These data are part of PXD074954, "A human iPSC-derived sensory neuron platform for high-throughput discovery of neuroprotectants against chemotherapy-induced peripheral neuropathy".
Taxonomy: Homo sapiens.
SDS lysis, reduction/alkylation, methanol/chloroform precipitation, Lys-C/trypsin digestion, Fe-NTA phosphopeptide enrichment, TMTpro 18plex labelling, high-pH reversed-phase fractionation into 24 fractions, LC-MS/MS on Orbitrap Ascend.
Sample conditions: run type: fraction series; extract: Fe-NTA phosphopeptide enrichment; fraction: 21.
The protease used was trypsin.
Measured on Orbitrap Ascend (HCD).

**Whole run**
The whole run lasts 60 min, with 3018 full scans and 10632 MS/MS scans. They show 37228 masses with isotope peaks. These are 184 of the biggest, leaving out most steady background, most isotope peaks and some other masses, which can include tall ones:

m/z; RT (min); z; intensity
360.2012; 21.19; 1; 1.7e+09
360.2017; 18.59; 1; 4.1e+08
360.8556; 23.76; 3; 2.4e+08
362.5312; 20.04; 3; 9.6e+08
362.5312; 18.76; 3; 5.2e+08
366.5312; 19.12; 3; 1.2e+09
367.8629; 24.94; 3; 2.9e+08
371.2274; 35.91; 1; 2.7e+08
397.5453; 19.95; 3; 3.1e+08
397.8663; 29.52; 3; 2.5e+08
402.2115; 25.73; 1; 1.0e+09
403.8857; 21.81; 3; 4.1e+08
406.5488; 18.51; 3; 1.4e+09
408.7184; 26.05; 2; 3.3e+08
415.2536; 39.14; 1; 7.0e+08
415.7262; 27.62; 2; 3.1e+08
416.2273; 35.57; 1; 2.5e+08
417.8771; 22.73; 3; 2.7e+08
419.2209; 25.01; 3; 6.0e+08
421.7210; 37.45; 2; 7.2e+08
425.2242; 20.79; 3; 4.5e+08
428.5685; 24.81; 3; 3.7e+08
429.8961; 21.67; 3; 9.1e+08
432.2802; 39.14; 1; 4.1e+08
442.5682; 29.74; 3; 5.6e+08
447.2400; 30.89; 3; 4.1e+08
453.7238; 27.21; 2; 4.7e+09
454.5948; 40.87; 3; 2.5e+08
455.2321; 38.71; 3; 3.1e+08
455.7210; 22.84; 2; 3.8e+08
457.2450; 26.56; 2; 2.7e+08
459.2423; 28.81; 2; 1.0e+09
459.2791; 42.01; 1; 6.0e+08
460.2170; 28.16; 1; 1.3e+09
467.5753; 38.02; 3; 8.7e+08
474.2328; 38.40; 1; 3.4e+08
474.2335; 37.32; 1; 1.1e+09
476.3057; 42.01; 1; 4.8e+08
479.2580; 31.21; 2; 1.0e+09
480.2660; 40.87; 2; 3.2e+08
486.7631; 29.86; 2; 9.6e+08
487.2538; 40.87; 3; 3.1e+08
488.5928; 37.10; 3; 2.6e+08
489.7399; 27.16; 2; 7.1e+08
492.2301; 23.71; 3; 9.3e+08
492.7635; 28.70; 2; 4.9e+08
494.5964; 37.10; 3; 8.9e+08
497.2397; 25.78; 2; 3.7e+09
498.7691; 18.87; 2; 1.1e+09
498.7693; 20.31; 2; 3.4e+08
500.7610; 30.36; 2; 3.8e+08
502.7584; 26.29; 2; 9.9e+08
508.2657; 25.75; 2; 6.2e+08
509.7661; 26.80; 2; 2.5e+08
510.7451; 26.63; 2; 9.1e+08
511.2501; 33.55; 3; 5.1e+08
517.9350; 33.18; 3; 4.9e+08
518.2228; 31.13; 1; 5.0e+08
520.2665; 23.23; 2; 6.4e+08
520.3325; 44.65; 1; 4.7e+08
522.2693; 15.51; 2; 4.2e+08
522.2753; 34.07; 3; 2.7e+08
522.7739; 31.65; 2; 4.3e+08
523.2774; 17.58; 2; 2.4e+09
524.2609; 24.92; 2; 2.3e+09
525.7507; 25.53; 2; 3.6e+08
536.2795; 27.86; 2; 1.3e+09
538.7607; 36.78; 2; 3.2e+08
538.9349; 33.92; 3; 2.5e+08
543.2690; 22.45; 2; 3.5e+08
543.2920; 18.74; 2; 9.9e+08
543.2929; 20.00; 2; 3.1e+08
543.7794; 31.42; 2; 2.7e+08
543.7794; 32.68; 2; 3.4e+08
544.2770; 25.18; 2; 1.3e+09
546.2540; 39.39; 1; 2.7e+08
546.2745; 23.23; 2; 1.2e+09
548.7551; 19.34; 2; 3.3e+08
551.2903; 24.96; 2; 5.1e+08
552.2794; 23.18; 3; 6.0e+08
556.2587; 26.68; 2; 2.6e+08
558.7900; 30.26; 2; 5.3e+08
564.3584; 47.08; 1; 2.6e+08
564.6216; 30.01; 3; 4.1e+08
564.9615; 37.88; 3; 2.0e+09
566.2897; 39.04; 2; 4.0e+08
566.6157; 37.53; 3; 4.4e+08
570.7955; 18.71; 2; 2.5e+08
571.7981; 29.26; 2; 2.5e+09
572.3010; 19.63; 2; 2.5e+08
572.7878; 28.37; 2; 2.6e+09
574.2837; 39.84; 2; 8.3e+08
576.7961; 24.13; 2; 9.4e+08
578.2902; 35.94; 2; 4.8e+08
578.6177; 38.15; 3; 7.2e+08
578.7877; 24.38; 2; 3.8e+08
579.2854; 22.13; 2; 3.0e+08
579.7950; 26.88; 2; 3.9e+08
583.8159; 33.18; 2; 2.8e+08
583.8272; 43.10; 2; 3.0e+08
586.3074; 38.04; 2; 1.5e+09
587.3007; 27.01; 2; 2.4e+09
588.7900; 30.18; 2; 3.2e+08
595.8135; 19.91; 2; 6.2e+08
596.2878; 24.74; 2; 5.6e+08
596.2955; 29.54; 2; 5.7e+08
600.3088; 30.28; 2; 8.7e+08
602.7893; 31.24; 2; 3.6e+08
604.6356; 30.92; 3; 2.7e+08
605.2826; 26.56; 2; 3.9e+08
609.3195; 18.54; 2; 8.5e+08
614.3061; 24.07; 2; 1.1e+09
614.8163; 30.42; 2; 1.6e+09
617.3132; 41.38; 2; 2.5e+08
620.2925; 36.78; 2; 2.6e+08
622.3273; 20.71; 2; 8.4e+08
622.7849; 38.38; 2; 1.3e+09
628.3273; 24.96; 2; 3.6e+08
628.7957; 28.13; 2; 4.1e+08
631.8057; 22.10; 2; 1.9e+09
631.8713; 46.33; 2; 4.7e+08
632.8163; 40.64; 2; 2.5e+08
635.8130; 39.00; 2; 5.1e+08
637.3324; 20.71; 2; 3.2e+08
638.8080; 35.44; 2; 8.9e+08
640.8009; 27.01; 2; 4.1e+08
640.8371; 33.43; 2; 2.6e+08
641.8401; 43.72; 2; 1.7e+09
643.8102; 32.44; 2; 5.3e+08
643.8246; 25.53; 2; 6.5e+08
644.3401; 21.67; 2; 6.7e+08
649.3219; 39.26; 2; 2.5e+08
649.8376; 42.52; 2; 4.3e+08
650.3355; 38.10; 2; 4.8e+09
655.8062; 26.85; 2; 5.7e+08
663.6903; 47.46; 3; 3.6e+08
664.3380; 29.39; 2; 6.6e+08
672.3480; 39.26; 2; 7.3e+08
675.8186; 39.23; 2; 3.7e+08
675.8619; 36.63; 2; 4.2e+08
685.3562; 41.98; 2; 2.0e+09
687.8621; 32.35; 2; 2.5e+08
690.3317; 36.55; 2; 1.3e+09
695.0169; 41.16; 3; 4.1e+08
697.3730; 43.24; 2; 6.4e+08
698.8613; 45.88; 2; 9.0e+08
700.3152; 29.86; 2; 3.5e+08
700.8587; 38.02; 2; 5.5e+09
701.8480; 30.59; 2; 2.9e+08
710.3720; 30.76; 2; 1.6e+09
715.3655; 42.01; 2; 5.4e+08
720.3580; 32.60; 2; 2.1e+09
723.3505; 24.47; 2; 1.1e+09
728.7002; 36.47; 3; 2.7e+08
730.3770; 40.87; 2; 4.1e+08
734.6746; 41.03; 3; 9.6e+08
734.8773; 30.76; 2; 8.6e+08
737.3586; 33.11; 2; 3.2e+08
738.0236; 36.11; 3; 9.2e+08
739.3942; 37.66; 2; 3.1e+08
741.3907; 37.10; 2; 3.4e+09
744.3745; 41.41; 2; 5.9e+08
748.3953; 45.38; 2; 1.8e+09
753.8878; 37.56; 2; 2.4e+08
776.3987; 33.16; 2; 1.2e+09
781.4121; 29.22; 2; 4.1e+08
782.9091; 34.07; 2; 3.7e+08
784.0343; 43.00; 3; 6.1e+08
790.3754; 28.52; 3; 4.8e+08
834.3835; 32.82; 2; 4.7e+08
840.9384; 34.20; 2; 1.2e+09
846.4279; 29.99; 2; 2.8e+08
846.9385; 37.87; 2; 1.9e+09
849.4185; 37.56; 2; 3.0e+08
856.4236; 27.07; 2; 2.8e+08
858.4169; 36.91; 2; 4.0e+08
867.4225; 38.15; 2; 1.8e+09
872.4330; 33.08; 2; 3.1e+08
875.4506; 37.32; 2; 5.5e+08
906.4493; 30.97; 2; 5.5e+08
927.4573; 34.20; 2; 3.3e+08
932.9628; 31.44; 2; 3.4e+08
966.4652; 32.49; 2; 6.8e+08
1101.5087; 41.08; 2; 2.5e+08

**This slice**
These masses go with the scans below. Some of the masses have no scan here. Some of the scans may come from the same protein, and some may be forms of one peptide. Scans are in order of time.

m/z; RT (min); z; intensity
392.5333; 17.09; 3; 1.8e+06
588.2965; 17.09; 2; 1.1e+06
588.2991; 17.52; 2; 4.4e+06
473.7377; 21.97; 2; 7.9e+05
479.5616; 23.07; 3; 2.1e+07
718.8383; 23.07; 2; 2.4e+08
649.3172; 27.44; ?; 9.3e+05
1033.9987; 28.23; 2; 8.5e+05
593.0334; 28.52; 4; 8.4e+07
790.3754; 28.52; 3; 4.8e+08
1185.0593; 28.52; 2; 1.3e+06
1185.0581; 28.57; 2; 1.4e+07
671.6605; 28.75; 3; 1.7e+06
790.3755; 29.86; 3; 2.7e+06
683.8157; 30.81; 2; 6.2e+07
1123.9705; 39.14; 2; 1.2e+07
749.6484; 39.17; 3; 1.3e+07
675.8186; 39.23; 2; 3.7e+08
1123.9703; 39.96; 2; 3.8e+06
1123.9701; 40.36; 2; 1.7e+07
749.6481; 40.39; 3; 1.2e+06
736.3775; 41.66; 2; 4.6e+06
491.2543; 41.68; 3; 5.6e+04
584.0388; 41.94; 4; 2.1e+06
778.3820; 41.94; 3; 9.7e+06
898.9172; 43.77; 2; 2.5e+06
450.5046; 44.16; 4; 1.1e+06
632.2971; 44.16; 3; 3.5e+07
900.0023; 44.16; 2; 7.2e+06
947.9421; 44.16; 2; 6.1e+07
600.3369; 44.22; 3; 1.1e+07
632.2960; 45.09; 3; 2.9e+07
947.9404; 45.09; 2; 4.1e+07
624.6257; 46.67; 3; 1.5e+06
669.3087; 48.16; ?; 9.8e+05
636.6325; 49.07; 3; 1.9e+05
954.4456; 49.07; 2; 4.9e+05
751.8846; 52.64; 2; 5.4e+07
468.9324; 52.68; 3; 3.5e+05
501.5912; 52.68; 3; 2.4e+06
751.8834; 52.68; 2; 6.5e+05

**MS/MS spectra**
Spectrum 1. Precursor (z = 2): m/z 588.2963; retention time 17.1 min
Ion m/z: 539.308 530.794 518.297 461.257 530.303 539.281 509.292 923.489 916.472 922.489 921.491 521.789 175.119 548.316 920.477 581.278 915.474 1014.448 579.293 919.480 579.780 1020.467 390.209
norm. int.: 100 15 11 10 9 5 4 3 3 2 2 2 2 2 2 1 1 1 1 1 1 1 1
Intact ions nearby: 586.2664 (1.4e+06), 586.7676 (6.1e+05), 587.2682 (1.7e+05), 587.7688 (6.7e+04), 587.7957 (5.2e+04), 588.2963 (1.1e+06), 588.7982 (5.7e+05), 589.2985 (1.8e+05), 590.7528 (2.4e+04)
Shortlist:
1. (tmtpro)-TGS(ph)RAGSR (0.45)
2. (tmtpro)-T(ph)GSRAGSR (0.40)
The fragments leave the site open.
From: Plectin (PLEC, Q15149)
Peaks accounted for, taking the likeliest candidate:
175.119 y1
390.209 y4
539.308 precursor-H3PO4++
579.293 precursor-H2O++
579.780 precursor-NH3++

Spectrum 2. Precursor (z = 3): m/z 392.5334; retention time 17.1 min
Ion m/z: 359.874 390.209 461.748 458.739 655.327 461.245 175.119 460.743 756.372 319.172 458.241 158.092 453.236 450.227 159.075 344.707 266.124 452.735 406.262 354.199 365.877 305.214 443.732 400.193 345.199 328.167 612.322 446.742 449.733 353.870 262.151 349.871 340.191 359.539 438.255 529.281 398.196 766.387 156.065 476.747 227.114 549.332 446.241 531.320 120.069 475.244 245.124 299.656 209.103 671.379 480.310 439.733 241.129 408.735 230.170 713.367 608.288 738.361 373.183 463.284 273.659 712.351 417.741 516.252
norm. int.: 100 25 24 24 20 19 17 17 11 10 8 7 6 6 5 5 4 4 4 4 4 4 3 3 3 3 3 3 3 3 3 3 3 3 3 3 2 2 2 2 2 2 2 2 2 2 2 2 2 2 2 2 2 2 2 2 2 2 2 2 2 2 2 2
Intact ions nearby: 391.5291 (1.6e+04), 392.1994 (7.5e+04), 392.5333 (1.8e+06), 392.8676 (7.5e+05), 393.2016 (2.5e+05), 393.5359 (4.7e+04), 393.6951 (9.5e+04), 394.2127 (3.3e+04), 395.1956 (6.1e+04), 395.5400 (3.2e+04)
Shortlist:
1. (tmtpro)-TGS(ph)RAGSR (0.98)
From: Plectin (PLEC, Q15149)
Peaks accounted for:
158.092 y1-NH3
175.119 y1
245.124 y2-NH3
262.151 y2
273.659 y5++
305.214 intact tag
319.172 y3
344.707 b4-H3PO4++
359.874 precursor-H3PO4+++
373.183 y4-NH3
390.209 y4
406.262 b1
408.735 b6-H3PO4++
463.284 b2
529.281 y5-NH3

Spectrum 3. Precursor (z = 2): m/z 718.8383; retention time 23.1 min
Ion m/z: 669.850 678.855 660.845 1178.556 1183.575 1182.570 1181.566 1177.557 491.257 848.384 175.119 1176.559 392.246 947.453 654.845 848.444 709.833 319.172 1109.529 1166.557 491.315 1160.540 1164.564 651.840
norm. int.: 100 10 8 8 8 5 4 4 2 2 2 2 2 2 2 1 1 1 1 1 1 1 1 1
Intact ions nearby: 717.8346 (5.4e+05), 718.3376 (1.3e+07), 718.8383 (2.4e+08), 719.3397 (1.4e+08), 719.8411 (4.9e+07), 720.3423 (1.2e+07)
Shortlist:
1. (tmtpro)-SVS(ph)GSGSTAGSR (0.30)
2. (tmtpro)-SVSGS(ph)GSTAGSR (0.25)
3. (tmtpro)-SVSGSGS(ph)TAGSR (0.25)
The fragments leave the site open.
From: Plectin (PLEC, Q15149), if the peptide is right
Peaks accounted for, taking the likeliest candidate:
175.119 y1
319.172 y3
392.246 b1
491.257 y5
491.315 b2
669.850 precursor-H3PO4++
709.833 precursor-H2O++
848.384 y10-H3PO4
848.444 b7-H3PO4
947.453 y11-H3PO4

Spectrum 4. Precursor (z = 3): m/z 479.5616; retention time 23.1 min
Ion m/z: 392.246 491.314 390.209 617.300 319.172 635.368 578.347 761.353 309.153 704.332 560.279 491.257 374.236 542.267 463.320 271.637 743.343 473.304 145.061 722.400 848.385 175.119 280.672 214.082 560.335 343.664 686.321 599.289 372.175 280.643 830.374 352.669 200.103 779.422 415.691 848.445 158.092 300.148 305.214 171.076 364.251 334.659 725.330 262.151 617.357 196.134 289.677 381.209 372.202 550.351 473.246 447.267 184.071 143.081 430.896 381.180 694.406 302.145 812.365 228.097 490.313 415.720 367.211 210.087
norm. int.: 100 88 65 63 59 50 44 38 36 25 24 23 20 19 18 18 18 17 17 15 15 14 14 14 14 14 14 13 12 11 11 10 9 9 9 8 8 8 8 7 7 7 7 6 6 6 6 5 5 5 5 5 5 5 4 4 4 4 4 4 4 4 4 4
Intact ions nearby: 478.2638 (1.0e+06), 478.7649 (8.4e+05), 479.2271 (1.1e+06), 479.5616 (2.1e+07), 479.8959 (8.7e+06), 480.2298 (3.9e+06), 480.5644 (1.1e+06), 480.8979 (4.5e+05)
Shortlist:
1. (tmtpro)-SVSGSGS(ph)TAGSR (0.95)
From: Plectin (PLEC, Q15149)
Peaks accounted for:
145.061 int SG
158.092 y1-NH3
175.119 y1
262.151 y2
280.643 y6-H3PO4++
302.145 y3-NH3
305.214 intact tag
309.153 y7-H3PO4++
319.172 y3
352.669 y8-H3PO4++
364.251 a1
372.202 y4-H2O
381.180 y9-H3PO4++
390.209 y4
392.246 b1
463.320 a2
473.246 y5-H2O
473.304 b2-H2O
491.257 y5
491.314 b2
550.351 a3
560.279 y6-H3PO4
560.335 b3-H2O
578.347 b3
617.300 y7-H3PO4
617.357 b4-H2O
635.368 b4
694.406 a5
704.332 y8-H3PO4
722.400 b5
761.353 y9-H3PO4
779.422 b6
848.385 y10-H3PO4
848.445 b7-H3PO4

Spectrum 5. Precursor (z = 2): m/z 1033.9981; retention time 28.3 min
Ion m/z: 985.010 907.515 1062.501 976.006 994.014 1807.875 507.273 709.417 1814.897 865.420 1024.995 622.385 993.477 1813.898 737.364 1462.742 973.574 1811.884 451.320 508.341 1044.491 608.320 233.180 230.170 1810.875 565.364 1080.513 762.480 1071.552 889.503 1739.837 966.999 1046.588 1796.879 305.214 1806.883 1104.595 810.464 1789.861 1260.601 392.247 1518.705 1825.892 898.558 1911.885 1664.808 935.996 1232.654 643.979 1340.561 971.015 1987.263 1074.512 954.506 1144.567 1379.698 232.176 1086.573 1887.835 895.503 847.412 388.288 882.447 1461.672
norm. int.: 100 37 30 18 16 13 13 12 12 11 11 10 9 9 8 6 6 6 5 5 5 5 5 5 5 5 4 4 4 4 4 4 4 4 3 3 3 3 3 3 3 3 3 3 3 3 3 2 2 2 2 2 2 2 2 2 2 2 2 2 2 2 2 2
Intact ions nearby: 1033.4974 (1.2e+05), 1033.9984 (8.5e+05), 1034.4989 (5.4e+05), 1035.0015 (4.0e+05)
Shortlist:
1. (tmtpro)-SDTEQQS(ph)PTSGGGK(tmtpro) (0.99)
From: Eukaryotic translation initiation factor 4B (EIF4B, P23588)
Peaks accounted for:
305.214 intact tag
392.247 b1
451.320 y1
507.273 b2
508.341 y2
565.364 y3
608.320 b3
622.385 y4
709.417 y5
737.364 b4
810.464 y6
847.412 b5-H2O
865.420 b5
889.503 y7-H2O
907.515 y7
985.010 precursor-H3PO4++
993.477 b6
1024.995 precursor-H2O++
1062.501 b7-H3PO4
1074.512 y8
1104.595 y9-H3PO4
1232.654 y10-H3PO4
1260.601 b9-H3PO4
1340.561 b9-H2O
1461.672 b12-H3PO4
1462.742 y12-H3PO4
1518.705 b13-H3PO4

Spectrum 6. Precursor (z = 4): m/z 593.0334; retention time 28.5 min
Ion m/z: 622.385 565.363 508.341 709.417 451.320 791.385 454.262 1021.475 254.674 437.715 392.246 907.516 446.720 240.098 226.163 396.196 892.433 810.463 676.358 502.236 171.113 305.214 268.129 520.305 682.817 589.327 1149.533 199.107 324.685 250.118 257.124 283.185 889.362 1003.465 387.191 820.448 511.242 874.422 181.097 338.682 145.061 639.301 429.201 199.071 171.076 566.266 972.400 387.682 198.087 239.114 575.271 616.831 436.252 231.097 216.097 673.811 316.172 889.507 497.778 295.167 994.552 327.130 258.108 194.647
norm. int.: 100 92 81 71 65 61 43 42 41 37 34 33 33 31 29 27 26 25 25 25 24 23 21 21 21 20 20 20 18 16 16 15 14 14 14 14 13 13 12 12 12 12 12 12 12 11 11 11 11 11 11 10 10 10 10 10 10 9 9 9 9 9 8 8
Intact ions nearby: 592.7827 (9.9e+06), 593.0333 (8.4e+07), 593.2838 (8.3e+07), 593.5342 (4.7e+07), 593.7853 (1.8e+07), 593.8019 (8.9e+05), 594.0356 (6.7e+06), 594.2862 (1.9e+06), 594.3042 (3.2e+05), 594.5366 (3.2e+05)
Compared with scan 5, this peptide measures about 302.12 Da heavier. Shared peaks include that scan's b1, y1, y2, y3, y4, y5, y6 and y7.
Shortlist:
1. (tmtpro)-SQS(ph)SDTEQQSPTSGGGK(tmtpro) (0.95)
From: Eukaryotic translation initiation factor 4B (EIF4B, P23588)
Peaks accounted for:
145.061 int SG
171.113 int PT-CO
181.097 int PT-H2O
198.087 int QS-H2O
199.107 int PT
216.097 int QS
226.163 y1++
231.097 int TE
240.098 int EQ-H2O
254.674 y2++
257.124 int QQ
258.108 int EQ
283.185 y3++
305.214 intact tag
392.246 b1
451.320 y1
454.262 y7++
497.778 y8++
508.341 y2
520.305 b2
565.363 y3
589.327 b3-H3PO4
616.831 y10-H2O++
622.385 y4
676.358 b4-H3PO4
709.417 y5
791.385 b5-H3PO4
810.463 y6
889.362 b5
889.507 y7-H2O
892.433 b6-H3PO4
907.516 y7
972.400 b6-H2O
994.552 y8
1021.475 b7-H3PO4
1149.533 b8-H3PO4

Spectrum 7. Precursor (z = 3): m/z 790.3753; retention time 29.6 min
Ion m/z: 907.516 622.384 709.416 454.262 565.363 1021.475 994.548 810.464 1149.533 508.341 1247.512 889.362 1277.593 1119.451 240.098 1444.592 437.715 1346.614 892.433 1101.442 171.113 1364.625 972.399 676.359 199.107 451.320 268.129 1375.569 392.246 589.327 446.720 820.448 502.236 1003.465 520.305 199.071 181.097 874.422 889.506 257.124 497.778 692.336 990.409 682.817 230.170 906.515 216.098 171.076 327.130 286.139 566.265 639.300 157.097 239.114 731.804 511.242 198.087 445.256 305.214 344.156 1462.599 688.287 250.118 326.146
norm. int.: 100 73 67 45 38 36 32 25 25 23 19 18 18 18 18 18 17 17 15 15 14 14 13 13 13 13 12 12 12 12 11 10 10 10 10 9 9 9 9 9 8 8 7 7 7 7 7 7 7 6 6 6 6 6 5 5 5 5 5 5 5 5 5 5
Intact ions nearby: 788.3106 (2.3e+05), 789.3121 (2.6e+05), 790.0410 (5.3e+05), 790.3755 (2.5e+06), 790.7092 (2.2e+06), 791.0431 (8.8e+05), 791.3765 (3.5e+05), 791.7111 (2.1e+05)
The same neutral mass as scan 6, at another charge. The peaks in common include that scan's y3, y4, y5, y6, y7, y7++, y8 and y8++.
Shortlist:
1. (tmtpro)-SQS(ph)SDTEQQSPTSGGGK(tmtpro) (0.80)
2. (tmtpro)-SQSS(ph)DTEQQSPTSGGGK(tmtpro) (0.15)
The fragments leave the site open.
From: Eukaryotic translation initiation factor 4B (EIF4B, P23588)
Peaks accounted for, taking the likeliest candidate:
171.113 int PT-CO
181.097 int PT-H2O
198.087 int QS-H2O
199.107 int PT
216.098 int QS
257.124 int QQ
268.129 int SPT-H2O
286.139 int SPT
305.214 intact tag
326.146 int QQS-H2O
344.156 int QQS
392.246 b1
445.256 y7-H2O++
451.320 y1
454.262 y7++
497.778 y8++
508.341 y2
520.305 b2
565.363 y3
589.327 b3-H3PO4
622.384 y4
676.359 b4-H3PO4
709.416 y5
810.464 y6
889.362 b5
889.506 y7-H2O
892.433 b6-H3PO4
907.516 y7
972.399 b6-H2O
990.409 b6
994.548 y8
1021.475 b7-H3PO4
1101.442 b7-H2O
1119.451 b7
1149.533 b8-H3PO4
1247.512 b8
1277.593 b9-H3PO4
1364.625 b10-H3PO4
1375.569 b9
1444.592 b10-H2O
1462.599 b10

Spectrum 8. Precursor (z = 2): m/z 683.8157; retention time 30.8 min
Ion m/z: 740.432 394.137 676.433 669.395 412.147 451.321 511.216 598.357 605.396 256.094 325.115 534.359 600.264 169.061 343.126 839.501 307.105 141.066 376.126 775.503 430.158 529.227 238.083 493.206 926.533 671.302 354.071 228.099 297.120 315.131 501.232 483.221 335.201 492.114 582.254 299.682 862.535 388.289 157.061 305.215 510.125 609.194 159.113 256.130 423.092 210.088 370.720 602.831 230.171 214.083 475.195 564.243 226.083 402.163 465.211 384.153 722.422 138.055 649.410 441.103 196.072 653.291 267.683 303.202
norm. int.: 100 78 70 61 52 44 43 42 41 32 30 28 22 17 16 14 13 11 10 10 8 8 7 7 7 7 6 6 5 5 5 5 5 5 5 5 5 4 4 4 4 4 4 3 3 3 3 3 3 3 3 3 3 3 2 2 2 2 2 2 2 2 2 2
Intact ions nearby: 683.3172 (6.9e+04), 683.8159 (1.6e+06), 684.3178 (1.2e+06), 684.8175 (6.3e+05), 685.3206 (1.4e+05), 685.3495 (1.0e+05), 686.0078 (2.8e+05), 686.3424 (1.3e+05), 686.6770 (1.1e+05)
Shortlist:
1. (ac)-SGS(ph)SSVAAM(ox)K(tmtpro) (0.65)
2. (ac)-S(ph)GSSSVAAM(ox)K(tmtpro) (0.30)
The fragments leave the site open.
From: Guanine nucleotide-binding protein G(I)/G(S)/G(O) subunit gamma-5 (GNG5, P63218)
Peaks accounted for, taking the likeliest candidate:
169.061 b2-H2O
256.094 b3-H3PO4
305.215 intact tag
343.126 b4-H3PO4
354.071 b3
423.092 b4-H2O
430.158 b5-H3PO4
441.103 b4
451.321 y1
510.125 b5-H2O
529.227 b6-H3PO4
534.359 y2-CH4SO
598.357 y2
600.264 b7-H3PO4
605.396 y3-CH4SO
609.194 b6-H2O
669.395 y3
671.302 b8-H3PO4
676.433 y4-CH4SO
722.422 y4-H2O
740.432 y4
775.503 y5-CH4SO
839.501 y5
862.535 y6-CH4SO
926.533 y6

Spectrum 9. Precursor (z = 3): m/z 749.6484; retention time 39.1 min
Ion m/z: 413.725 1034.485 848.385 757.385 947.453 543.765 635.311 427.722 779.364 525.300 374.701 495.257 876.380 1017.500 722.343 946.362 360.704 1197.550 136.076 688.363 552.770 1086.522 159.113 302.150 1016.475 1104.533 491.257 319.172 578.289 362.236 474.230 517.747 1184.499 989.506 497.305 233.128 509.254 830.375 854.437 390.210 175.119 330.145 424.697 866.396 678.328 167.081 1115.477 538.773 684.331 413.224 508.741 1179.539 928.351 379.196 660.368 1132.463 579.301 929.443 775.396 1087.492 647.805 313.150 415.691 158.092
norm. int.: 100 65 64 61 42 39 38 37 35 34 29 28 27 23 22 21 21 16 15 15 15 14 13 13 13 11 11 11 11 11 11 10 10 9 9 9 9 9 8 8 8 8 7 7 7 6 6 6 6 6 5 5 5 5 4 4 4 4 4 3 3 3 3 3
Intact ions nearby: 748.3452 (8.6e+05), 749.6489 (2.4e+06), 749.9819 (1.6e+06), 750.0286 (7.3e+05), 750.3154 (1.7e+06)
Against scan 4, the neutral mass is about 810.26 Da heavier. Shared peaks include that scan's y1, y3, y4 and y5.
Shortlist:
1. (tmtpro)-GYYS(ph)PYSVS(ph)GSGSTAGSR (0.99)
From: Plectin (PLEC, Q15149)
Peaks accounted for:
136.076 Y immonium
158.092 y1-NH3
175.119 y1
302.150 y3-NH3
319.172 y3
362.236 b1
390.210 y4
424.697 y10-H3PO4++
474.230 y5-NH3
491.257 y5
497.305 a2
517.747 y12-H3PO4++
525.300 b2
578.289 y6
635.311 y7
647.805 y14-H3PO4++
660.368 a3
688.363 b3
722.343 y8
757.385 b4-H3PO4
779.364 y9
848.385 y10-H3PO4
854.437 b5-H3PO4
928.351 y10-H2O
946.362 y10
947.453 y11-H3PO4
1017.500 b6-H3PO4
1034.485 y12-H3PO4
1104.533 b7-H3PO4
1115.477 b6
1132.463 y12
1184.499 b7-H2O
1197.550 y13-H3PO4

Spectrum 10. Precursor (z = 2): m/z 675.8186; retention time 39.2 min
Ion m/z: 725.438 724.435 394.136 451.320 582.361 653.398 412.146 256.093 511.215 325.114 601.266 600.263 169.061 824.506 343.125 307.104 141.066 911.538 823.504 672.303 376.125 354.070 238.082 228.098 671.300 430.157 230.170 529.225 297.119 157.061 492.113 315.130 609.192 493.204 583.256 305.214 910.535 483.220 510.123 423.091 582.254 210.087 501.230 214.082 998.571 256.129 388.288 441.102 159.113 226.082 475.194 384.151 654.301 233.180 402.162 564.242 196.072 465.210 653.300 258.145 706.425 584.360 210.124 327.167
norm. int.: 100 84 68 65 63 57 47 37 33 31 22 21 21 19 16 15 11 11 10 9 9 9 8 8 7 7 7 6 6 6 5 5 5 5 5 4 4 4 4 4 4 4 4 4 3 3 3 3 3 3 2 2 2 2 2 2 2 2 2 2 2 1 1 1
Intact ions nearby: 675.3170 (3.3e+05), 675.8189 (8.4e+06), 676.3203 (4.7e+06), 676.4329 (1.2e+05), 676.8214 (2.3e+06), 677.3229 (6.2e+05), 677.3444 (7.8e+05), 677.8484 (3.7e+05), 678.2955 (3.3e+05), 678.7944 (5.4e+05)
Shortlist:
1. (ac)-SGS(ph)SSVAAMK(tmtpro) (0.60)
2. (ac)-S(ph)GSSSVAAMK(tmtpro) (0.35)
The fragments leave the site open.
From: Guanine nucleotide-binding protein G(I)/G(S)/G(O) subunit gamma-5 (GNG5, P63218)
Peaks accounted for, taking the likeliest candidate:
169.061 b2-H2O
256.093 b3-H3PO4
258.145 int SVA
305.214 intact tag
343.125 b4-H3PO4
354.070 b3
423.091 b4-H2O
430.157 b5-H3PO4
441.102 b4
451.320 y1
510.123 b5-H2O
529.225 b6-H3PO4
582.361 y2
600.263 b7-H3PO4
609.192 b6-H2O
653.398 y3
671.300 b8-H3PO4
706.425 y4-H2O
724.435 y4
823.504 y5
910.535 y6

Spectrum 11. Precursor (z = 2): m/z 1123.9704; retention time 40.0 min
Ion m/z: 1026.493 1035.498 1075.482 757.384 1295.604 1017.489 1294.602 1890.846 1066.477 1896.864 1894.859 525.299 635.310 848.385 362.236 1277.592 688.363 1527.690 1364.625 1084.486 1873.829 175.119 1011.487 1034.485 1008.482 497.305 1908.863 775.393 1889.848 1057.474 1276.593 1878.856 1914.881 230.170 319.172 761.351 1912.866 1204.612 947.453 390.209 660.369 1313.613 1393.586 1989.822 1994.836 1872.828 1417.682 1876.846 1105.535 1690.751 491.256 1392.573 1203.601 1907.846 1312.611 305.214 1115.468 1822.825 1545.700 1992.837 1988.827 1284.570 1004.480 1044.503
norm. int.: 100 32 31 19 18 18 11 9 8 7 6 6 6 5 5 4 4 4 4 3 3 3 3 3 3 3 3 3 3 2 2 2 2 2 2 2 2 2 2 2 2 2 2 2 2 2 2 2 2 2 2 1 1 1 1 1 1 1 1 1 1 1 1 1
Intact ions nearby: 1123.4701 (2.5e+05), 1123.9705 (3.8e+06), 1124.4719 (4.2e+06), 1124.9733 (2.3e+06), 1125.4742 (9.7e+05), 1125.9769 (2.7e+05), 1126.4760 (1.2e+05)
Same neutral mass as scan 9, in a different charge state. A modification may sit on another residue here, which would move the fragments between the two sites. The peaks in common include scan 9's b2, b3, b6, y1, y3, y4, y5 and y7.
Shortlist:
1. (tmtpro)-GYYS(ph)PYSVSGS(ph)GSTAGSR (0.75)
2. (tmtpro)-GYYS(ph)PYSVS(ph)GSGSTAGSR (0.20)
The fragments leave the site open.
From: Plectin (PLEC, Q15149)
Peaks accounted for, taking the likeliest candidate:
175.119 y1
305.214 intact tag
319.172 y3
362.236 b1
390.209 y4
491.256 y5
497.305 a2
525.299 b2
635.310 y7
660.369 a3
688.363 b3
757.384 b4-H3PO4
761.351 y9-H3PO4
848.385 y10-H3PO4
947.453 y11-H3PO4
1034.485 y12-H3PO4
1115.468 b6
1203.601 b8-H3PO4
1204.612 b8-H3PO4 13C
1294.602 y14-H3PO4
1392.573 y14
1393.586 y14 13C

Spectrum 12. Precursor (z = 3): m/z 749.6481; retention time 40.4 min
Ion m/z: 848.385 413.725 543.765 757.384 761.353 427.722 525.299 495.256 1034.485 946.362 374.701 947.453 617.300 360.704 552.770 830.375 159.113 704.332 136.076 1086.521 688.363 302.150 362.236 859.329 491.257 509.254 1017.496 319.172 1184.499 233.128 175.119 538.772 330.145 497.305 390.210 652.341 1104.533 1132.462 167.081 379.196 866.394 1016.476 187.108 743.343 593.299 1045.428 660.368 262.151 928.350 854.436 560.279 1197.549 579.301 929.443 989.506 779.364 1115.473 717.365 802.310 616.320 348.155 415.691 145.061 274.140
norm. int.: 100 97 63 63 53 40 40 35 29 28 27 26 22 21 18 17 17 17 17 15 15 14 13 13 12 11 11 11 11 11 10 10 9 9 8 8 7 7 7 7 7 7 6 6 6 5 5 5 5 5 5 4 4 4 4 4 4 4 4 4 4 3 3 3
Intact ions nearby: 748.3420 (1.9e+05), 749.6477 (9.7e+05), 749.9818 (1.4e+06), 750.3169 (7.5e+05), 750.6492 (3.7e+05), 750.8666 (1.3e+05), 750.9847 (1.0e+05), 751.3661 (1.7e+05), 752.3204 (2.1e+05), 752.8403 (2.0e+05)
Same precursor as scan 9. A modification may sit on another residue here, which would move the fragments between the two sites. The peaks in common include scan 9's b3, b6, y1, y3, y4, y5, y10 and y12.
Shortlist:
1. (tmtpro)-GYYS(ph)PYSVSGSGS(ph)TAGSR (0.98)
From: Plectin (PLEC, Q15149)
Peaks accounted for:
136.076 Y immonium
145.061 int SG
159.113 int SV-CO
175.119 y1
187.108 int SV
262.151 y2
274.140 int SVS
319.172 y3
330.145 int PYS-H2O
348.155 int PYS
362.236 b1
390.210 y4
491.257 y5
497.305 a2
525.299 b2
560.279 y6-H3PO4
617.300 y7-H3PO4
660.368 a3
688.363 b3
704.332 y8-H3PO4
757.384 b4-H3PO4
761.353 y9-H3PO4
802.310 y8
848.385 y10-H3PO4
854.436 b5-H3PO4
859.329 y9
928.350 y10-H2O
946.362 y10
947.453 y11-H3PO4
1017.496 b6-H3PO4
1034.485 y12-H3PO4
1045.428 y11
1104.533 b7-H3PO4
1115.473 b6
1132.462 y12
1184.499 b7-H2O
1197.549 y13-H3PO4

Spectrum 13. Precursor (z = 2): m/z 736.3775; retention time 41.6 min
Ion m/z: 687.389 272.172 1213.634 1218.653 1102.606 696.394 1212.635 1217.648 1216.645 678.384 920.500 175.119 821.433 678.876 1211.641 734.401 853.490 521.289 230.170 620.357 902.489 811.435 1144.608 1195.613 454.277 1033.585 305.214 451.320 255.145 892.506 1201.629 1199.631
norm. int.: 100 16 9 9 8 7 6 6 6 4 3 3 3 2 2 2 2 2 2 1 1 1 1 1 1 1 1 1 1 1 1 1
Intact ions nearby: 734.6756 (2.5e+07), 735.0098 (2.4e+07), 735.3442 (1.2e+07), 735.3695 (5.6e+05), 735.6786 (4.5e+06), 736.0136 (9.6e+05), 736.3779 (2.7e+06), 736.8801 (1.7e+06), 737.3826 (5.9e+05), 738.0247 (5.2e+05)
Shortlist:
1. (tmtpro)-SEVNSVLS(ph)PR (0.99)
From: Pumilio homolog 1 (PUM1, Q14671)
Peaks accounted for:
175.119 y1
255.145 y2-NH3
272.172 y2
305.214 intact tag
454.277 y4-H3PO4
521.289 b2
620.357 b3
687.389 precursor-H3PO4++
734.401 b4
821.433 b5
853.490 y8-H3PO4
892.506 a6
902.489 b6-H2O
920.500 b6
1033.585 b7
1102.606 b8-H3PO4

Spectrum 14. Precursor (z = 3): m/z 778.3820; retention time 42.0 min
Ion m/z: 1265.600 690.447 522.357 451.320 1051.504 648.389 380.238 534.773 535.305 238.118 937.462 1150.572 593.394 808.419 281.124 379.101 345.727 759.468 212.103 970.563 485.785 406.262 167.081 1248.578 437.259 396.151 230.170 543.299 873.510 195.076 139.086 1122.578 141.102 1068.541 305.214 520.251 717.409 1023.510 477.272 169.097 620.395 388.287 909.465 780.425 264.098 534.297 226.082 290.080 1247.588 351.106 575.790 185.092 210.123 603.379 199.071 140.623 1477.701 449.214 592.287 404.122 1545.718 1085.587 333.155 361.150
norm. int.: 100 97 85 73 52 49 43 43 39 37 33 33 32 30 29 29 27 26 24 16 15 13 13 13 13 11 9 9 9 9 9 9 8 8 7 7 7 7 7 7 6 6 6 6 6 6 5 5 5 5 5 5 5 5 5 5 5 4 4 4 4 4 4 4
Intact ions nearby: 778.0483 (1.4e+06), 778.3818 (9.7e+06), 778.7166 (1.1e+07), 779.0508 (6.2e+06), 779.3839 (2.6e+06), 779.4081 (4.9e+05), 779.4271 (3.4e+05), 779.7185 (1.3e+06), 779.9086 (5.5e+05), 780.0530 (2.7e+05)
Shortlist:
1. (tmtpro)-TELC(cam)ENVDPNS(ph)PAAK(tmtpro) (0.99)
From: Metabotropic glutamate receptor 7 (GRM7, Q14831)
Peaks accounted for:
141.102 int PA-CO
169.097 int PA
212.103 int PN
290.080 int C(cam)E
305.214 intact tag
345.727 y4++
379.101 int PNS(ph)
380.238 y5-H3PO4++
404.122 int C(cam)EN
406.262 b1
437.259 y6-H3PO4++
451.320 y1
485.785 y7-H3PO4++
522.357 y2
534.773 y7++
535.305 b2
543.299 y8-H3PO4++
592.287 y8++
593.394 y3
620.395 a3
648.389 b3
690.447 y4
759.468 y5-H3PO4
780.425 a4
808.419 b4
873.510 y6-H3PO4
909.465 a5
937.462 b5
970.563 y7-H3PO4
1023.510 a6
1051.504 b6
1068.541 y7
1085.587 y8-H3PO4
1122.578 a7
1150.572 b7
1247.588 b8-H2O
1248.578 b8-NH3
1265.600 b8
1545.718 b11-H3PO4

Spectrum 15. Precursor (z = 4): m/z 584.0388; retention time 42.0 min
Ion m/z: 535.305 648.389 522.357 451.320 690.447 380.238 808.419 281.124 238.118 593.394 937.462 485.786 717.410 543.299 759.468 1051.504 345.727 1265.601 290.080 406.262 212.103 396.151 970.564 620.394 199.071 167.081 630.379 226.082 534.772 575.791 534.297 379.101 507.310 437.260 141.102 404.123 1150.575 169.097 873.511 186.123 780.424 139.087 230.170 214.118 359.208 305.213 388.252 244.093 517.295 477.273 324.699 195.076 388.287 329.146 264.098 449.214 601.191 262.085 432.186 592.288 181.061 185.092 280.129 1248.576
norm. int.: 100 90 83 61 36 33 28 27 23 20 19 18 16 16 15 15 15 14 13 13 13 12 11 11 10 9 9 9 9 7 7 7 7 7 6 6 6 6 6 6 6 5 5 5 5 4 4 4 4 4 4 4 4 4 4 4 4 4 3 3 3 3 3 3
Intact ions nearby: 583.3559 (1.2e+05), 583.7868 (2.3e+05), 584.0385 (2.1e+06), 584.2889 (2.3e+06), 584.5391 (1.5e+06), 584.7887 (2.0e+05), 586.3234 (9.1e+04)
Same neutral mass as scan 14, at another charge and at about the same time. Recurring here: scan 14's b8, y1, y2, y3, y4, y4++, y7++ and y8++.
Shortlist:
1. (tmtpro)-TELC(cam)ENVDPNS(ph)PAAK(tmtpro) (0.99)
From: Metabotropic glutamate receptor 7 (GRM7, Q14831)
Peaks accounted for:
141.102 int PA-CO
169.097 int PA
186.123 int NV-CO
212.103 int PN
214.118 int NV
226.082 int EN-H2O
244.093 int EN
262.085 int C(cam)E-CO
290.080 int C(cam)E
305.213 intact tag
329.146 int NVD
345.727 y4++
379.101 int PNS(ph)
380.238 y5-H3PO4++
404.123 int C(cam)EN
406.262 b1
437.260 y6-H3PO4++
451.320 y1
485.786 y7-H3PO4++
507.310 a2
517.295 b2-H2O
522.357 y2
534.772 y7++
535.305 b2
543.299 y8-H3PO4++
592.288 y8++
593.394 y3
620.394 a3
630.379 b3-H2O
648.389 b3
690.447 y4
759.468 y5-H3PO4
780.424 a4
808.419 b4
873.511 y6-H3PO4
937.462 b5
970.564 y7-H3PO4
1051.504 b6
1150.575 b7
1248.576 b8-NH3
1265.601 b8

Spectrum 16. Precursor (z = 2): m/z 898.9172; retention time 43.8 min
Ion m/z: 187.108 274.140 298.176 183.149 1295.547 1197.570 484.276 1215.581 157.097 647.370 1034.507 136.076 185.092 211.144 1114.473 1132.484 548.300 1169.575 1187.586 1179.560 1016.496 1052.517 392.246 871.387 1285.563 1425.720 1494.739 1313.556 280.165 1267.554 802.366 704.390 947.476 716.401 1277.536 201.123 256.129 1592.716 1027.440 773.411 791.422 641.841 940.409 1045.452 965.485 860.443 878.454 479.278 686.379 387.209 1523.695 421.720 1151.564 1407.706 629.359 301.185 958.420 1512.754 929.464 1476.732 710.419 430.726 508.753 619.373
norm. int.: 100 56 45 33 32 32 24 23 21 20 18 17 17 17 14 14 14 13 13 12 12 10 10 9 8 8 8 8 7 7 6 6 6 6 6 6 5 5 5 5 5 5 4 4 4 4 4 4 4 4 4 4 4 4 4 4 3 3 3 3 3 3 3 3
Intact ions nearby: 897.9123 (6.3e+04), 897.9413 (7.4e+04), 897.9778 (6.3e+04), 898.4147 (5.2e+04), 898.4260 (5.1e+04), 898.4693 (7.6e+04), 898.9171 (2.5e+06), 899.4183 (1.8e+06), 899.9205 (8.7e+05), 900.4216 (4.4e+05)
Shortlist:
1. (tmtpro)-SSS(ph)VGSSSSYPISPA (0.95)
From: Plectin (PLEC, Q15149)
Peaks accounted for:
136.076 Y immonium
157.097 int VG
183.149 int PI-CO
185.092 int SP
187.108 y2
201.123 int IS
211.144 int PI
256.129 y3-H2O
274.140 y3
280.165 int PIS-H2O
298.176 int PIS
392.246 b1
479.278 b2
484.276 y5
548.300 b3-H3PO4
647.370 b4-H3PO4
704.390 b5-H3PO4
791.422 b6-H3PO4
802.366 b5
871.387 b6-H2O
878.454 b7-H3PO4
958.420 b7-H2O
965.485 b8-H3PO4
1045.452 b8-H2O
1052.517 b9-H3PO4
1132.484 b9-H2O
1151.564 y12
1215.581 b10-H3PO4
1285.563 a10
1295.547 b10-H2O
1313.556 b10
1425.720 b12-H3PO4
1512.754 b13-H3PO4
1523.695 b12
1592.716 b13-H2O

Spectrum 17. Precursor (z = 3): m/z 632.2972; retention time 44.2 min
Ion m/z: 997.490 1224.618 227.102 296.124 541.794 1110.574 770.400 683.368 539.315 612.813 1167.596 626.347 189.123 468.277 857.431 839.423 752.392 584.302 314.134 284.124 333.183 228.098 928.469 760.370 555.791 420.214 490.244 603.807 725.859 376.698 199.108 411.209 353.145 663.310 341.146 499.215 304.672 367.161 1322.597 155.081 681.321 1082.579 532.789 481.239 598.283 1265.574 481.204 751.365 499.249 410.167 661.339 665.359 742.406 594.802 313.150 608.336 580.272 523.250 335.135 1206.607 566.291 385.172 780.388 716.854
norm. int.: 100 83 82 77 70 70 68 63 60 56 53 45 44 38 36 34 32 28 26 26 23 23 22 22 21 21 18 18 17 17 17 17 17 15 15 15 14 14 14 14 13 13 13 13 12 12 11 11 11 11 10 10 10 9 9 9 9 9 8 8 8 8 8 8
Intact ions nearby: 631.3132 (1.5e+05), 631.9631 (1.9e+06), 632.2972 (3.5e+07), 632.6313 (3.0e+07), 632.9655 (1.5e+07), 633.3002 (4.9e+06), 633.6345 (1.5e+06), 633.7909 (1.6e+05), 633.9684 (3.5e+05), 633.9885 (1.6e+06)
Shortlist:
1. (tmtpro)-YASGSSAS(ph)LGGPESAVA (0.99)
From: Plectin (PLEC, Q15149)
Peaks accounted for:
155.081 int GP
189.123 y2
199.108 int PE-CO
227.102 int PE
284.124 int GPE
296.124 int PES-H2O
314.134 int PES
341.146 int GGPE
385.172 int PESA
468.277 b1
539.315 b2
608.336 b3-H2O
626.347 b3
665.359 b4-H2O
683.368 b4
742.406 a5
752.392 b5-H2O
770.400 b5
839.423 b6-H2O
857.431 b6
928.469 b7
997.490 b8-H3PO4
1110.574 b9-H3PO4
1167.596 b10-H3PO4
1224.618 b11-H3PO4
1265.574 b10
1322.597 b11

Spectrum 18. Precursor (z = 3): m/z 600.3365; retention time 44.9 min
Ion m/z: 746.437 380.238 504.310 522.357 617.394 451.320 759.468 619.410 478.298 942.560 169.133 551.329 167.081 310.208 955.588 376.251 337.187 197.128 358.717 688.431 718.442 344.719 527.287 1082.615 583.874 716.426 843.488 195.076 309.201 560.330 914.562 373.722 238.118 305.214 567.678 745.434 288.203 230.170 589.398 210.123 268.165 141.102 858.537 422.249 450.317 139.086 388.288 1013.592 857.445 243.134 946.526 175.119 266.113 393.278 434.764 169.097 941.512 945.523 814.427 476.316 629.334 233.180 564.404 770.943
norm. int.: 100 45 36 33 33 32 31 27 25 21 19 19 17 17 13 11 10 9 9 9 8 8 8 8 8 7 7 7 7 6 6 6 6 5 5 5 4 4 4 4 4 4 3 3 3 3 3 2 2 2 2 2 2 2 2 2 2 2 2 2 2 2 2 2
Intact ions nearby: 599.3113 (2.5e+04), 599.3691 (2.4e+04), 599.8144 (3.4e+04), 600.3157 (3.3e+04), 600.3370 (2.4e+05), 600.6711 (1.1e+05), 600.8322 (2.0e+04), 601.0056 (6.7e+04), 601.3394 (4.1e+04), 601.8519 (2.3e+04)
Shortlist:
1. (tmtpro)-AQLEPVAS(ph)PAK(tmtpro) (0.99)
From: Plectin (PLEC, Q15149)
Peaks accounted for:
141.102 int PA-CO
169.097 int PA
169.133 int PV-CO
197.128 int PV
243.134 int LE
268.165 int PVA
305.214 intact tag
310.208 y3++
344.719 y4-H3PO4++
376.251 b1
380.238 y5-H3PO4++
451.320 y1
476.316 a2
478.298 y7-H3PO4++
504.310 b2
522.357 y2
527.287 y7++
567.678 precursor-H3PO4+++
589.398 a3
617.394 b3
619.410 y3
688.431 y4-H3PO4
718.442 a4
746.437 b4
759.468 y5-H3PO4
843.488 b5
857.445 y5
858.537 y6-H3PO4
914.562 a6
942.560 b6
955.588 y7-H3PO4
1013.592 b7
1082.615 b8-H3PO4

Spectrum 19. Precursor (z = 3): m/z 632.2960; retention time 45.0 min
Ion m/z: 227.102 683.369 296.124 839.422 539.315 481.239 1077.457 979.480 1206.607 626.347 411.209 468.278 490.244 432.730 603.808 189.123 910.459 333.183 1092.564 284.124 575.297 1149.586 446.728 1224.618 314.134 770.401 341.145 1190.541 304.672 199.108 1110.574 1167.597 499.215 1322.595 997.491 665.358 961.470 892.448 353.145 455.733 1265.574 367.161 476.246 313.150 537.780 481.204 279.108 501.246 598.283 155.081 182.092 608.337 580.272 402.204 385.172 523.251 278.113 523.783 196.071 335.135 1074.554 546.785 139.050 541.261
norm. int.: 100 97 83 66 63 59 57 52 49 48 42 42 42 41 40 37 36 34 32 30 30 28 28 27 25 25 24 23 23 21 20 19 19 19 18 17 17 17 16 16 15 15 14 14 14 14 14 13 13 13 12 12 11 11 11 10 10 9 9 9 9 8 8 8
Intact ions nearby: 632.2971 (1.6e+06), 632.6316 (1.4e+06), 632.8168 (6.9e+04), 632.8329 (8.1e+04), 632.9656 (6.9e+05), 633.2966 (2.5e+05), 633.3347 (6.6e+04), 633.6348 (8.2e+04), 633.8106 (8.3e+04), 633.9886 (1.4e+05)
The same precursor as scan 17. A modification may sit on another residue here, which would move the fragments between the two sites. The peaks in common include scan 17's b1, b2, b3, b4, b5, b10, b11 and y2.
Shortlist:
1. (tmtpro)-YASGSS(ph)ASLGGPESAVA (0.95)
From: Plectin (PLEC, Q15149)
Peaks accounted for:
189.123 y2
284.124 int GPE
296.124 int PES-H2O
314.134 int PES
341.145 int GGPE
385.172 int PESA
468.278 b1
539.315 b2
608.337 b3-H2O
626.347 b3
665.358 b4-H2O
683.369 b4
770.401 b5
839.422 b6-H3PO4
910.459 b7-H3PO4
997.491 b8-H3PO4
1077.457 b8-H2O
1110.574 b9-H3PO4
1167.597 b10-H3PO4
1190.541 b9-H2O
1224.618 b11-H3PO4
1265.574 b10
1322.595 b11

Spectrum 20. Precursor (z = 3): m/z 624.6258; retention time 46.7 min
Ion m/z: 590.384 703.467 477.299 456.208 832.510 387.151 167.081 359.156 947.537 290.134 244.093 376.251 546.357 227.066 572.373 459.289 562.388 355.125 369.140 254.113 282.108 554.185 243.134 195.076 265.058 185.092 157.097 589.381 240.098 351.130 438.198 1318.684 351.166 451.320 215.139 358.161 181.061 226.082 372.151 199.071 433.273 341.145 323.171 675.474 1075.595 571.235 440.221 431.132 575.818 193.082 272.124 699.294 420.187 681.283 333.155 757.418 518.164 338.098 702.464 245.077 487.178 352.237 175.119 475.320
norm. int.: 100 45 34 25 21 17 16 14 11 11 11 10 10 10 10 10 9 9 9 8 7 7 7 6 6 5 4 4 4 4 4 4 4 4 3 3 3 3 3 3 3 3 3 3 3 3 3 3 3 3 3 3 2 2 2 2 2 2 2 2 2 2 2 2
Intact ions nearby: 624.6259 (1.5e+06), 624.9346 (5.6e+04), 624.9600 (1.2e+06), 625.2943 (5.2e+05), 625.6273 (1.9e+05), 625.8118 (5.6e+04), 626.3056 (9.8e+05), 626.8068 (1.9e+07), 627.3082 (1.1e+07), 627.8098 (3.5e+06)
Shortlist:
1. (tmtpro)-ATLLEDQQDPS(ph)PSS (0.99)
From: Echinoderm microtubule-associated protein-like 4 (EML4, Q9HC35)
Peaks accounted for:
157.097 int PS-CO
167.081 int PS-H2O
185.092 int PS
193.082 y2
215.139 int TL
227.066 int ED-H2O
243.134 int LE
244.093 int DQ
245.077 int ED
265.058 int PS(ph)
272.124 y3-H2O
290.134 y3
341.145 int QDP
358.161 int LED
359.156 y4-H3PO4
372.151 int DQQ
376.251 b1
456.208 y5-H3PO4
459.289 b2-H2O
477.299 b2
487.178 int DQQD
554.185 y5
562.388 a3
571.235 y6-H3PO4
572.373 b3-H2O
590.384 b3
675.474 a4
699.294 y7-H3PO4
703.467 b4
832.510 b5
947.537 b6
1075.595 b7
1318.684 b9

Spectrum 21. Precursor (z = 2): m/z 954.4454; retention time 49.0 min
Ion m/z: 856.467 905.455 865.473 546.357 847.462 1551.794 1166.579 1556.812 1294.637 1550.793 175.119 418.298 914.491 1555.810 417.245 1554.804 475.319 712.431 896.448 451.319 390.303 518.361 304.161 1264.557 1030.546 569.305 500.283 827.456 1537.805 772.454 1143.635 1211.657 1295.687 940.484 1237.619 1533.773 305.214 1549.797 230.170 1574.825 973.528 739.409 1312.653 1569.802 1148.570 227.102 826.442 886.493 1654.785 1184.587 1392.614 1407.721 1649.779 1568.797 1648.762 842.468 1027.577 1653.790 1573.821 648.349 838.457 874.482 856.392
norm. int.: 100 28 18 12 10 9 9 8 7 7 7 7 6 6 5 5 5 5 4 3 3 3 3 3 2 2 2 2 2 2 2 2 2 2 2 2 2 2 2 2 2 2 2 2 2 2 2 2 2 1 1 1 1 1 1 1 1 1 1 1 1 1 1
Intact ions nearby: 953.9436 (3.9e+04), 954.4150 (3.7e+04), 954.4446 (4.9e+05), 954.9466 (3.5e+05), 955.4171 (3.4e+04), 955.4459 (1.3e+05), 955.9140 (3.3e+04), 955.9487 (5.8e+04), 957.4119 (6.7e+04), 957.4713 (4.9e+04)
Shortlist:
1. (tmtpro)-LGAPENSGIS(ph)T(ph)LER (0.99)
From: FERM, ARHGEF and pleckstrin domain-containing protein 1 (FARP1, Q9Y4F1)
Peaks accounted for:
175.119 y1
304.161 y2
305.214 intact tag
390.303 a1
417.245 y3
418.298 b1
475.319 b2
500.283 y4-H3PO4
518.361 a3
546.357 b3
772.454 b5
886.493 b6
905.455 precursor-H3PO4++
973.528 b7
1030.546 b8
1143.635 b9
1264.557 y11-H3PO4
1392.614 y13-H3PO4

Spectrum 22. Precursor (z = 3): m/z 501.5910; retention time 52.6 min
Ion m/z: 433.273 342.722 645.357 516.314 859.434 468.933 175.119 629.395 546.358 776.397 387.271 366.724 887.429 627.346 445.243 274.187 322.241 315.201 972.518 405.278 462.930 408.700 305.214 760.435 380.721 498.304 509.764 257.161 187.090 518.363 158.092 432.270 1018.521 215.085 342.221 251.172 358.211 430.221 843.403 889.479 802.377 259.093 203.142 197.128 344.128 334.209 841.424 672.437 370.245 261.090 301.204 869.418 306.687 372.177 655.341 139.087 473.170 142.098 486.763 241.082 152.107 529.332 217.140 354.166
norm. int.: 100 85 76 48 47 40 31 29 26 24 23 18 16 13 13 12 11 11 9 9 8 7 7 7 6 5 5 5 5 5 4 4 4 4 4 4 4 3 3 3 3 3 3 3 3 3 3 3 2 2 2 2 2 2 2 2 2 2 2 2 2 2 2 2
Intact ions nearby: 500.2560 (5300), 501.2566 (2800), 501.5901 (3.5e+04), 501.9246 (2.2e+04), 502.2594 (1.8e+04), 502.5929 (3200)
Shortlist:
1. (tmtpro)-QIT(ph)MEELVR (0.99)
From: Plectin (PLEC, Q15149)
Peaks accounted for:
158.092 y1-NH3
175.119 y1
241.082 int EE-H2O
257.161 y2-NH3
259.093 int EE
261.090 int ME
274.187 y2
305.214 intact tag
354.166 int EEL-H2O
370.245 y3-NH3
372.177 int EEL
387.271 y3
405.278 a1
430.221 y7-H3PO4++
433.273 b1
468.933 precursor-H3PO4+++
486.763 y8-H3PO4++
498.304 y4-H2O
516.314 y4
518.363 a2
529.332 b2-NH3
546.358 b2
627.346 y5-H2O
629.395 b3-H3PO4
645.357 y5
760.435 b4-H3PO4
776.397 y6
859.434 y7-H3PO4
889.479 b5-H3PO4
972.518 y8-H3PO4
1018.521 b6-H3PO4

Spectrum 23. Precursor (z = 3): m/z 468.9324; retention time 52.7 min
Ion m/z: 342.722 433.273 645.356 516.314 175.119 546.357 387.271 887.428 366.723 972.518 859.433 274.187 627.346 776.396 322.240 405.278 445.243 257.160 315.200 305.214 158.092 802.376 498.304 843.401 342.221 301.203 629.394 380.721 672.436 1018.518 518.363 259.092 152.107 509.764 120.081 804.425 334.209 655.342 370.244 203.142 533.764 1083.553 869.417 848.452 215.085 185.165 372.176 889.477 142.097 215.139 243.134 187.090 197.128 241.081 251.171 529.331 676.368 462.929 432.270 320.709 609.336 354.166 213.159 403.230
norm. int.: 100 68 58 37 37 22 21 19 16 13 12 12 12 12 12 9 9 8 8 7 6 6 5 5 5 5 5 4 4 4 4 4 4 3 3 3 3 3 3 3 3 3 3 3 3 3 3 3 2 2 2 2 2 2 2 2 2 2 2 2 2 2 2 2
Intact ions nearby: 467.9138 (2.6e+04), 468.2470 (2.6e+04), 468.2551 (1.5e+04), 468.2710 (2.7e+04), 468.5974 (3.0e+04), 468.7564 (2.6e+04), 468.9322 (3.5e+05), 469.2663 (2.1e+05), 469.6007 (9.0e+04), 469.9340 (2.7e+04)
Against scan 22, the neutral mass is about 97.98 Da lighter. The peaks in common include that scan's b1, b2, y1, y2, y3, y4, y5 and y6.
Shortlist:
1. (tmtpro)-QIT(-h2o)MEELVR (0.90)
From: Plectin (PLEC, Q15149)
Peaks accounted for:
158.092 y1-NH3
175.119 y1
185.165 int LV-CO
187.090 int T(-h2o)M-CO
197.128 int IT(-h2o)
213.159 int LV
215.085 int T(-h2o)M
215.139 int EL-CO
241.081 int EE-H2O
243.134 int EL
257.160 y2-NH3
259.092 int EE
274.187 y2
305.214 intact tag
354.166 int EEL-H2O
370.244 y3-NH3
372.176 int EEL
387.271 y3
405.278 a1
433.273 b1
462.929 precursor-H2O+++
498.304 y4-H2O
516.314 y4
518.363 a2
529.331 b2-NH3
546.357 b2
627.346 y5-H2O
629.394 b3
645.356 y5
776.396 y6
859.433 y7
889.477 b5
972.518 y8
1018.518 b6

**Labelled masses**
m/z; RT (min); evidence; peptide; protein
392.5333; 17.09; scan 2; (tmtpro)-TGS(ph)RAGSR; PLEC
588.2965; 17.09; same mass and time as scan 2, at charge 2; (tmtpro)-TGS(ph)RAGSR; PLEC
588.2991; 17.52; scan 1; (tmtpro)-TGS(ph)RAGSR (site uncertain); PLEC
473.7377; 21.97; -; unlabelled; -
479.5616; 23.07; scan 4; (tmtpro)-SVSGSGS(ph)TAGSR; PLEC
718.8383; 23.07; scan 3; (tmtpro)-SVS(ph)GSGSTAGSR (only a guess); PLEC, if the peptide is right
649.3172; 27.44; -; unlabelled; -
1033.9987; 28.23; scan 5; (tmtpro)-SDTEQQS(ph)PTSGGGK(tmtpro); EIF4B
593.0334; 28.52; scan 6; (tmtpro)-SQS(ph)SDTEQQSPTSGGGK(tmtpro); EIF4B
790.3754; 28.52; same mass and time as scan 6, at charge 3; (tmtpro)-SQS(ph)SDTEQQSPTSGGGK(tmtpro); EIF4B
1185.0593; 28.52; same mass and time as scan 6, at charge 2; (tmtpro)-SQS(ph)SDTEQQSPTSGGGK(tmtpro); EIF4B
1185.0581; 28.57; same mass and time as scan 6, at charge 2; (tmtpro)-SQS(ph)SDTEQQSPTSGGGK(tmtpro); EIF4B
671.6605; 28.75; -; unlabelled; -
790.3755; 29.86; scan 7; (tmtpro)-SQS(ph)SDTEQQSPTSGGGK(tmtpro) (site uncertain); EIF4B
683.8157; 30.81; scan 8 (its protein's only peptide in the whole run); (ac)-SGS(ph)SSVAAM(ox)K(tmtpro) (site uncertain); GNG5 (rests on one peptide)
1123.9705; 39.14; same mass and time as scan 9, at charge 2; (tmtpro)-GYYS(ph)PYSVS(ph)GSGSTAGSR; PLEC
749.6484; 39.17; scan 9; (tmtpro)-GYYS(ph)PYSVS(ph)GSGSTAGSR; PLEC
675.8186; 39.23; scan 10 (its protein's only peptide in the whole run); (ac)-SGS(ph)SSVAAMK(tmtpro) (site uncertain); GNG5 (rests on one peptide)
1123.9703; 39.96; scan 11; (tmtpro)-GYYS(ph)PYSVSGS(ph)GSTAGSR (site uncertain); PLEC
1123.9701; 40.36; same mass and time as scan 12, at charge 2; (tmtpro)-GYYS(ph)PYSVSGSGS(ph)TAGSR; PLEC
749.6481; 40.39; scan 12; (tmtpro)-GYYS(ph)PYSVSGSGS(ph)TAGSR; PLEC
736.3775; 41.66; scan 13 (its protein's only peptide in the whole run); (tmtpro)-SEVNSVLS(ph)PR; PUM1 (rests on one peptide)
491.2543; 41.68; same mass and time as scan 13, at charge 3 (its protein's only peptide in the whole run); (tmtpro)-SEVNSVLS(ph)PR; PUM1 (rests on one peptide)
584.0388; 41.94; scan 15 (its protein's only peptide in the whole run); (tmtpro)-TELC(cam)ENVDPNS(ph)PAAK(tmtpro); GRM7 (rests on one peptide)
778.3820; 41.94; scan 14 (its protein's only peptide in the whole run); (tmtpro)-TELC(cam)ENVDPNS(ph)PAAK(tmtpro); GRM7 (rests on one peptide)
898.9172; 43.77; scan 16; (tmtpro)-SSS(ph)VGSSSSYPISPA; PLEC
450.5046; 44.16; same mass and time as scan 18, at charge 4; (tmtpro)-AQLEPVAS(ph)PAK(tmtpro); PLEC
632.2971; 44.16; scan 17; (tmtpro)-YASGSSAS(ph)LGGPESAVA; PLEC
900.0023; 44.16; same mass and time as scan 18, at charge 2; (tmtpro)-AQLEPVAS(ph)PAK(tmtpro); PLEC
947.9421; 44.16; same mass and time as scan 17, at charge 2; (tmtpro)-YASGSSAS(ph)LGGPESAVA; PLEC
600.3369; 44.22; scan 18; (tmtpro)-AQLEPVAS(ph)PAK(tmtpro); PLEC
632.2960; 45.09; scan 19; (tmtpro)-YASGSS(ph)ASLGGPESAVA; PLEC
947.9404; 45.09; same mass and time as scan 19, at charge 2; (tmtpro)-YASGSS(ph)ASLGGPESAVA; PLEC
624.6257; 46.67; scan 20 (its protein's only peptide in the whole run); (tmtpro)-ATLLEDQQDPS(ph)PSS; EML4 (rests on one peptide)
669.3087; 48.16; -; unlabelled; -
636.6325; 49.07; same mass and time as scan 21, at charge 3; (tmtpro)-LGAPENSGIS(ph)T(ph)LER; FARP1
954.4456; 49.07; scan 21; (tmtpro)-LGAPENSGIS(ph)T(ph)LER; FARP1
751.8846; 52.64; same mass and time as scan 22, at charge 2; (tmtpro)-QIT(ph)MEELVR; PLEC
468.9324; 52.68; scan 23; (tmtpro)-QIT(-h2o)MEELVR; PLEC
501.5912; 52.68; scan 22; (tmtpro)-QIT(ph)MEELVR; PLEC
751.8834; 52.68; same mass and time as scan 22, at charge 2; (tmtpro)-QIT(ph)MEELVR; PLEC

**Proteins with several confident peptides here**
- Scans 1, 2, 4, 9, 11, 12, 16, 17, 18, 19, 22 and 23: 7 peptides of Plectin (PLEC, Q15149). These scans cover residues 1428-1438, 4028-4036, 4384-4398, 4610-4627, 4632-4639 and 4668-4684 of its 4684 residues. Scan 3 may belong here too.
- Scans 5, 6 and 7: 2 peptides of Eukaryotic translation initiation factor 4B (EIF4B, P23588). These scans cover residues 495-511 of its 611 residues.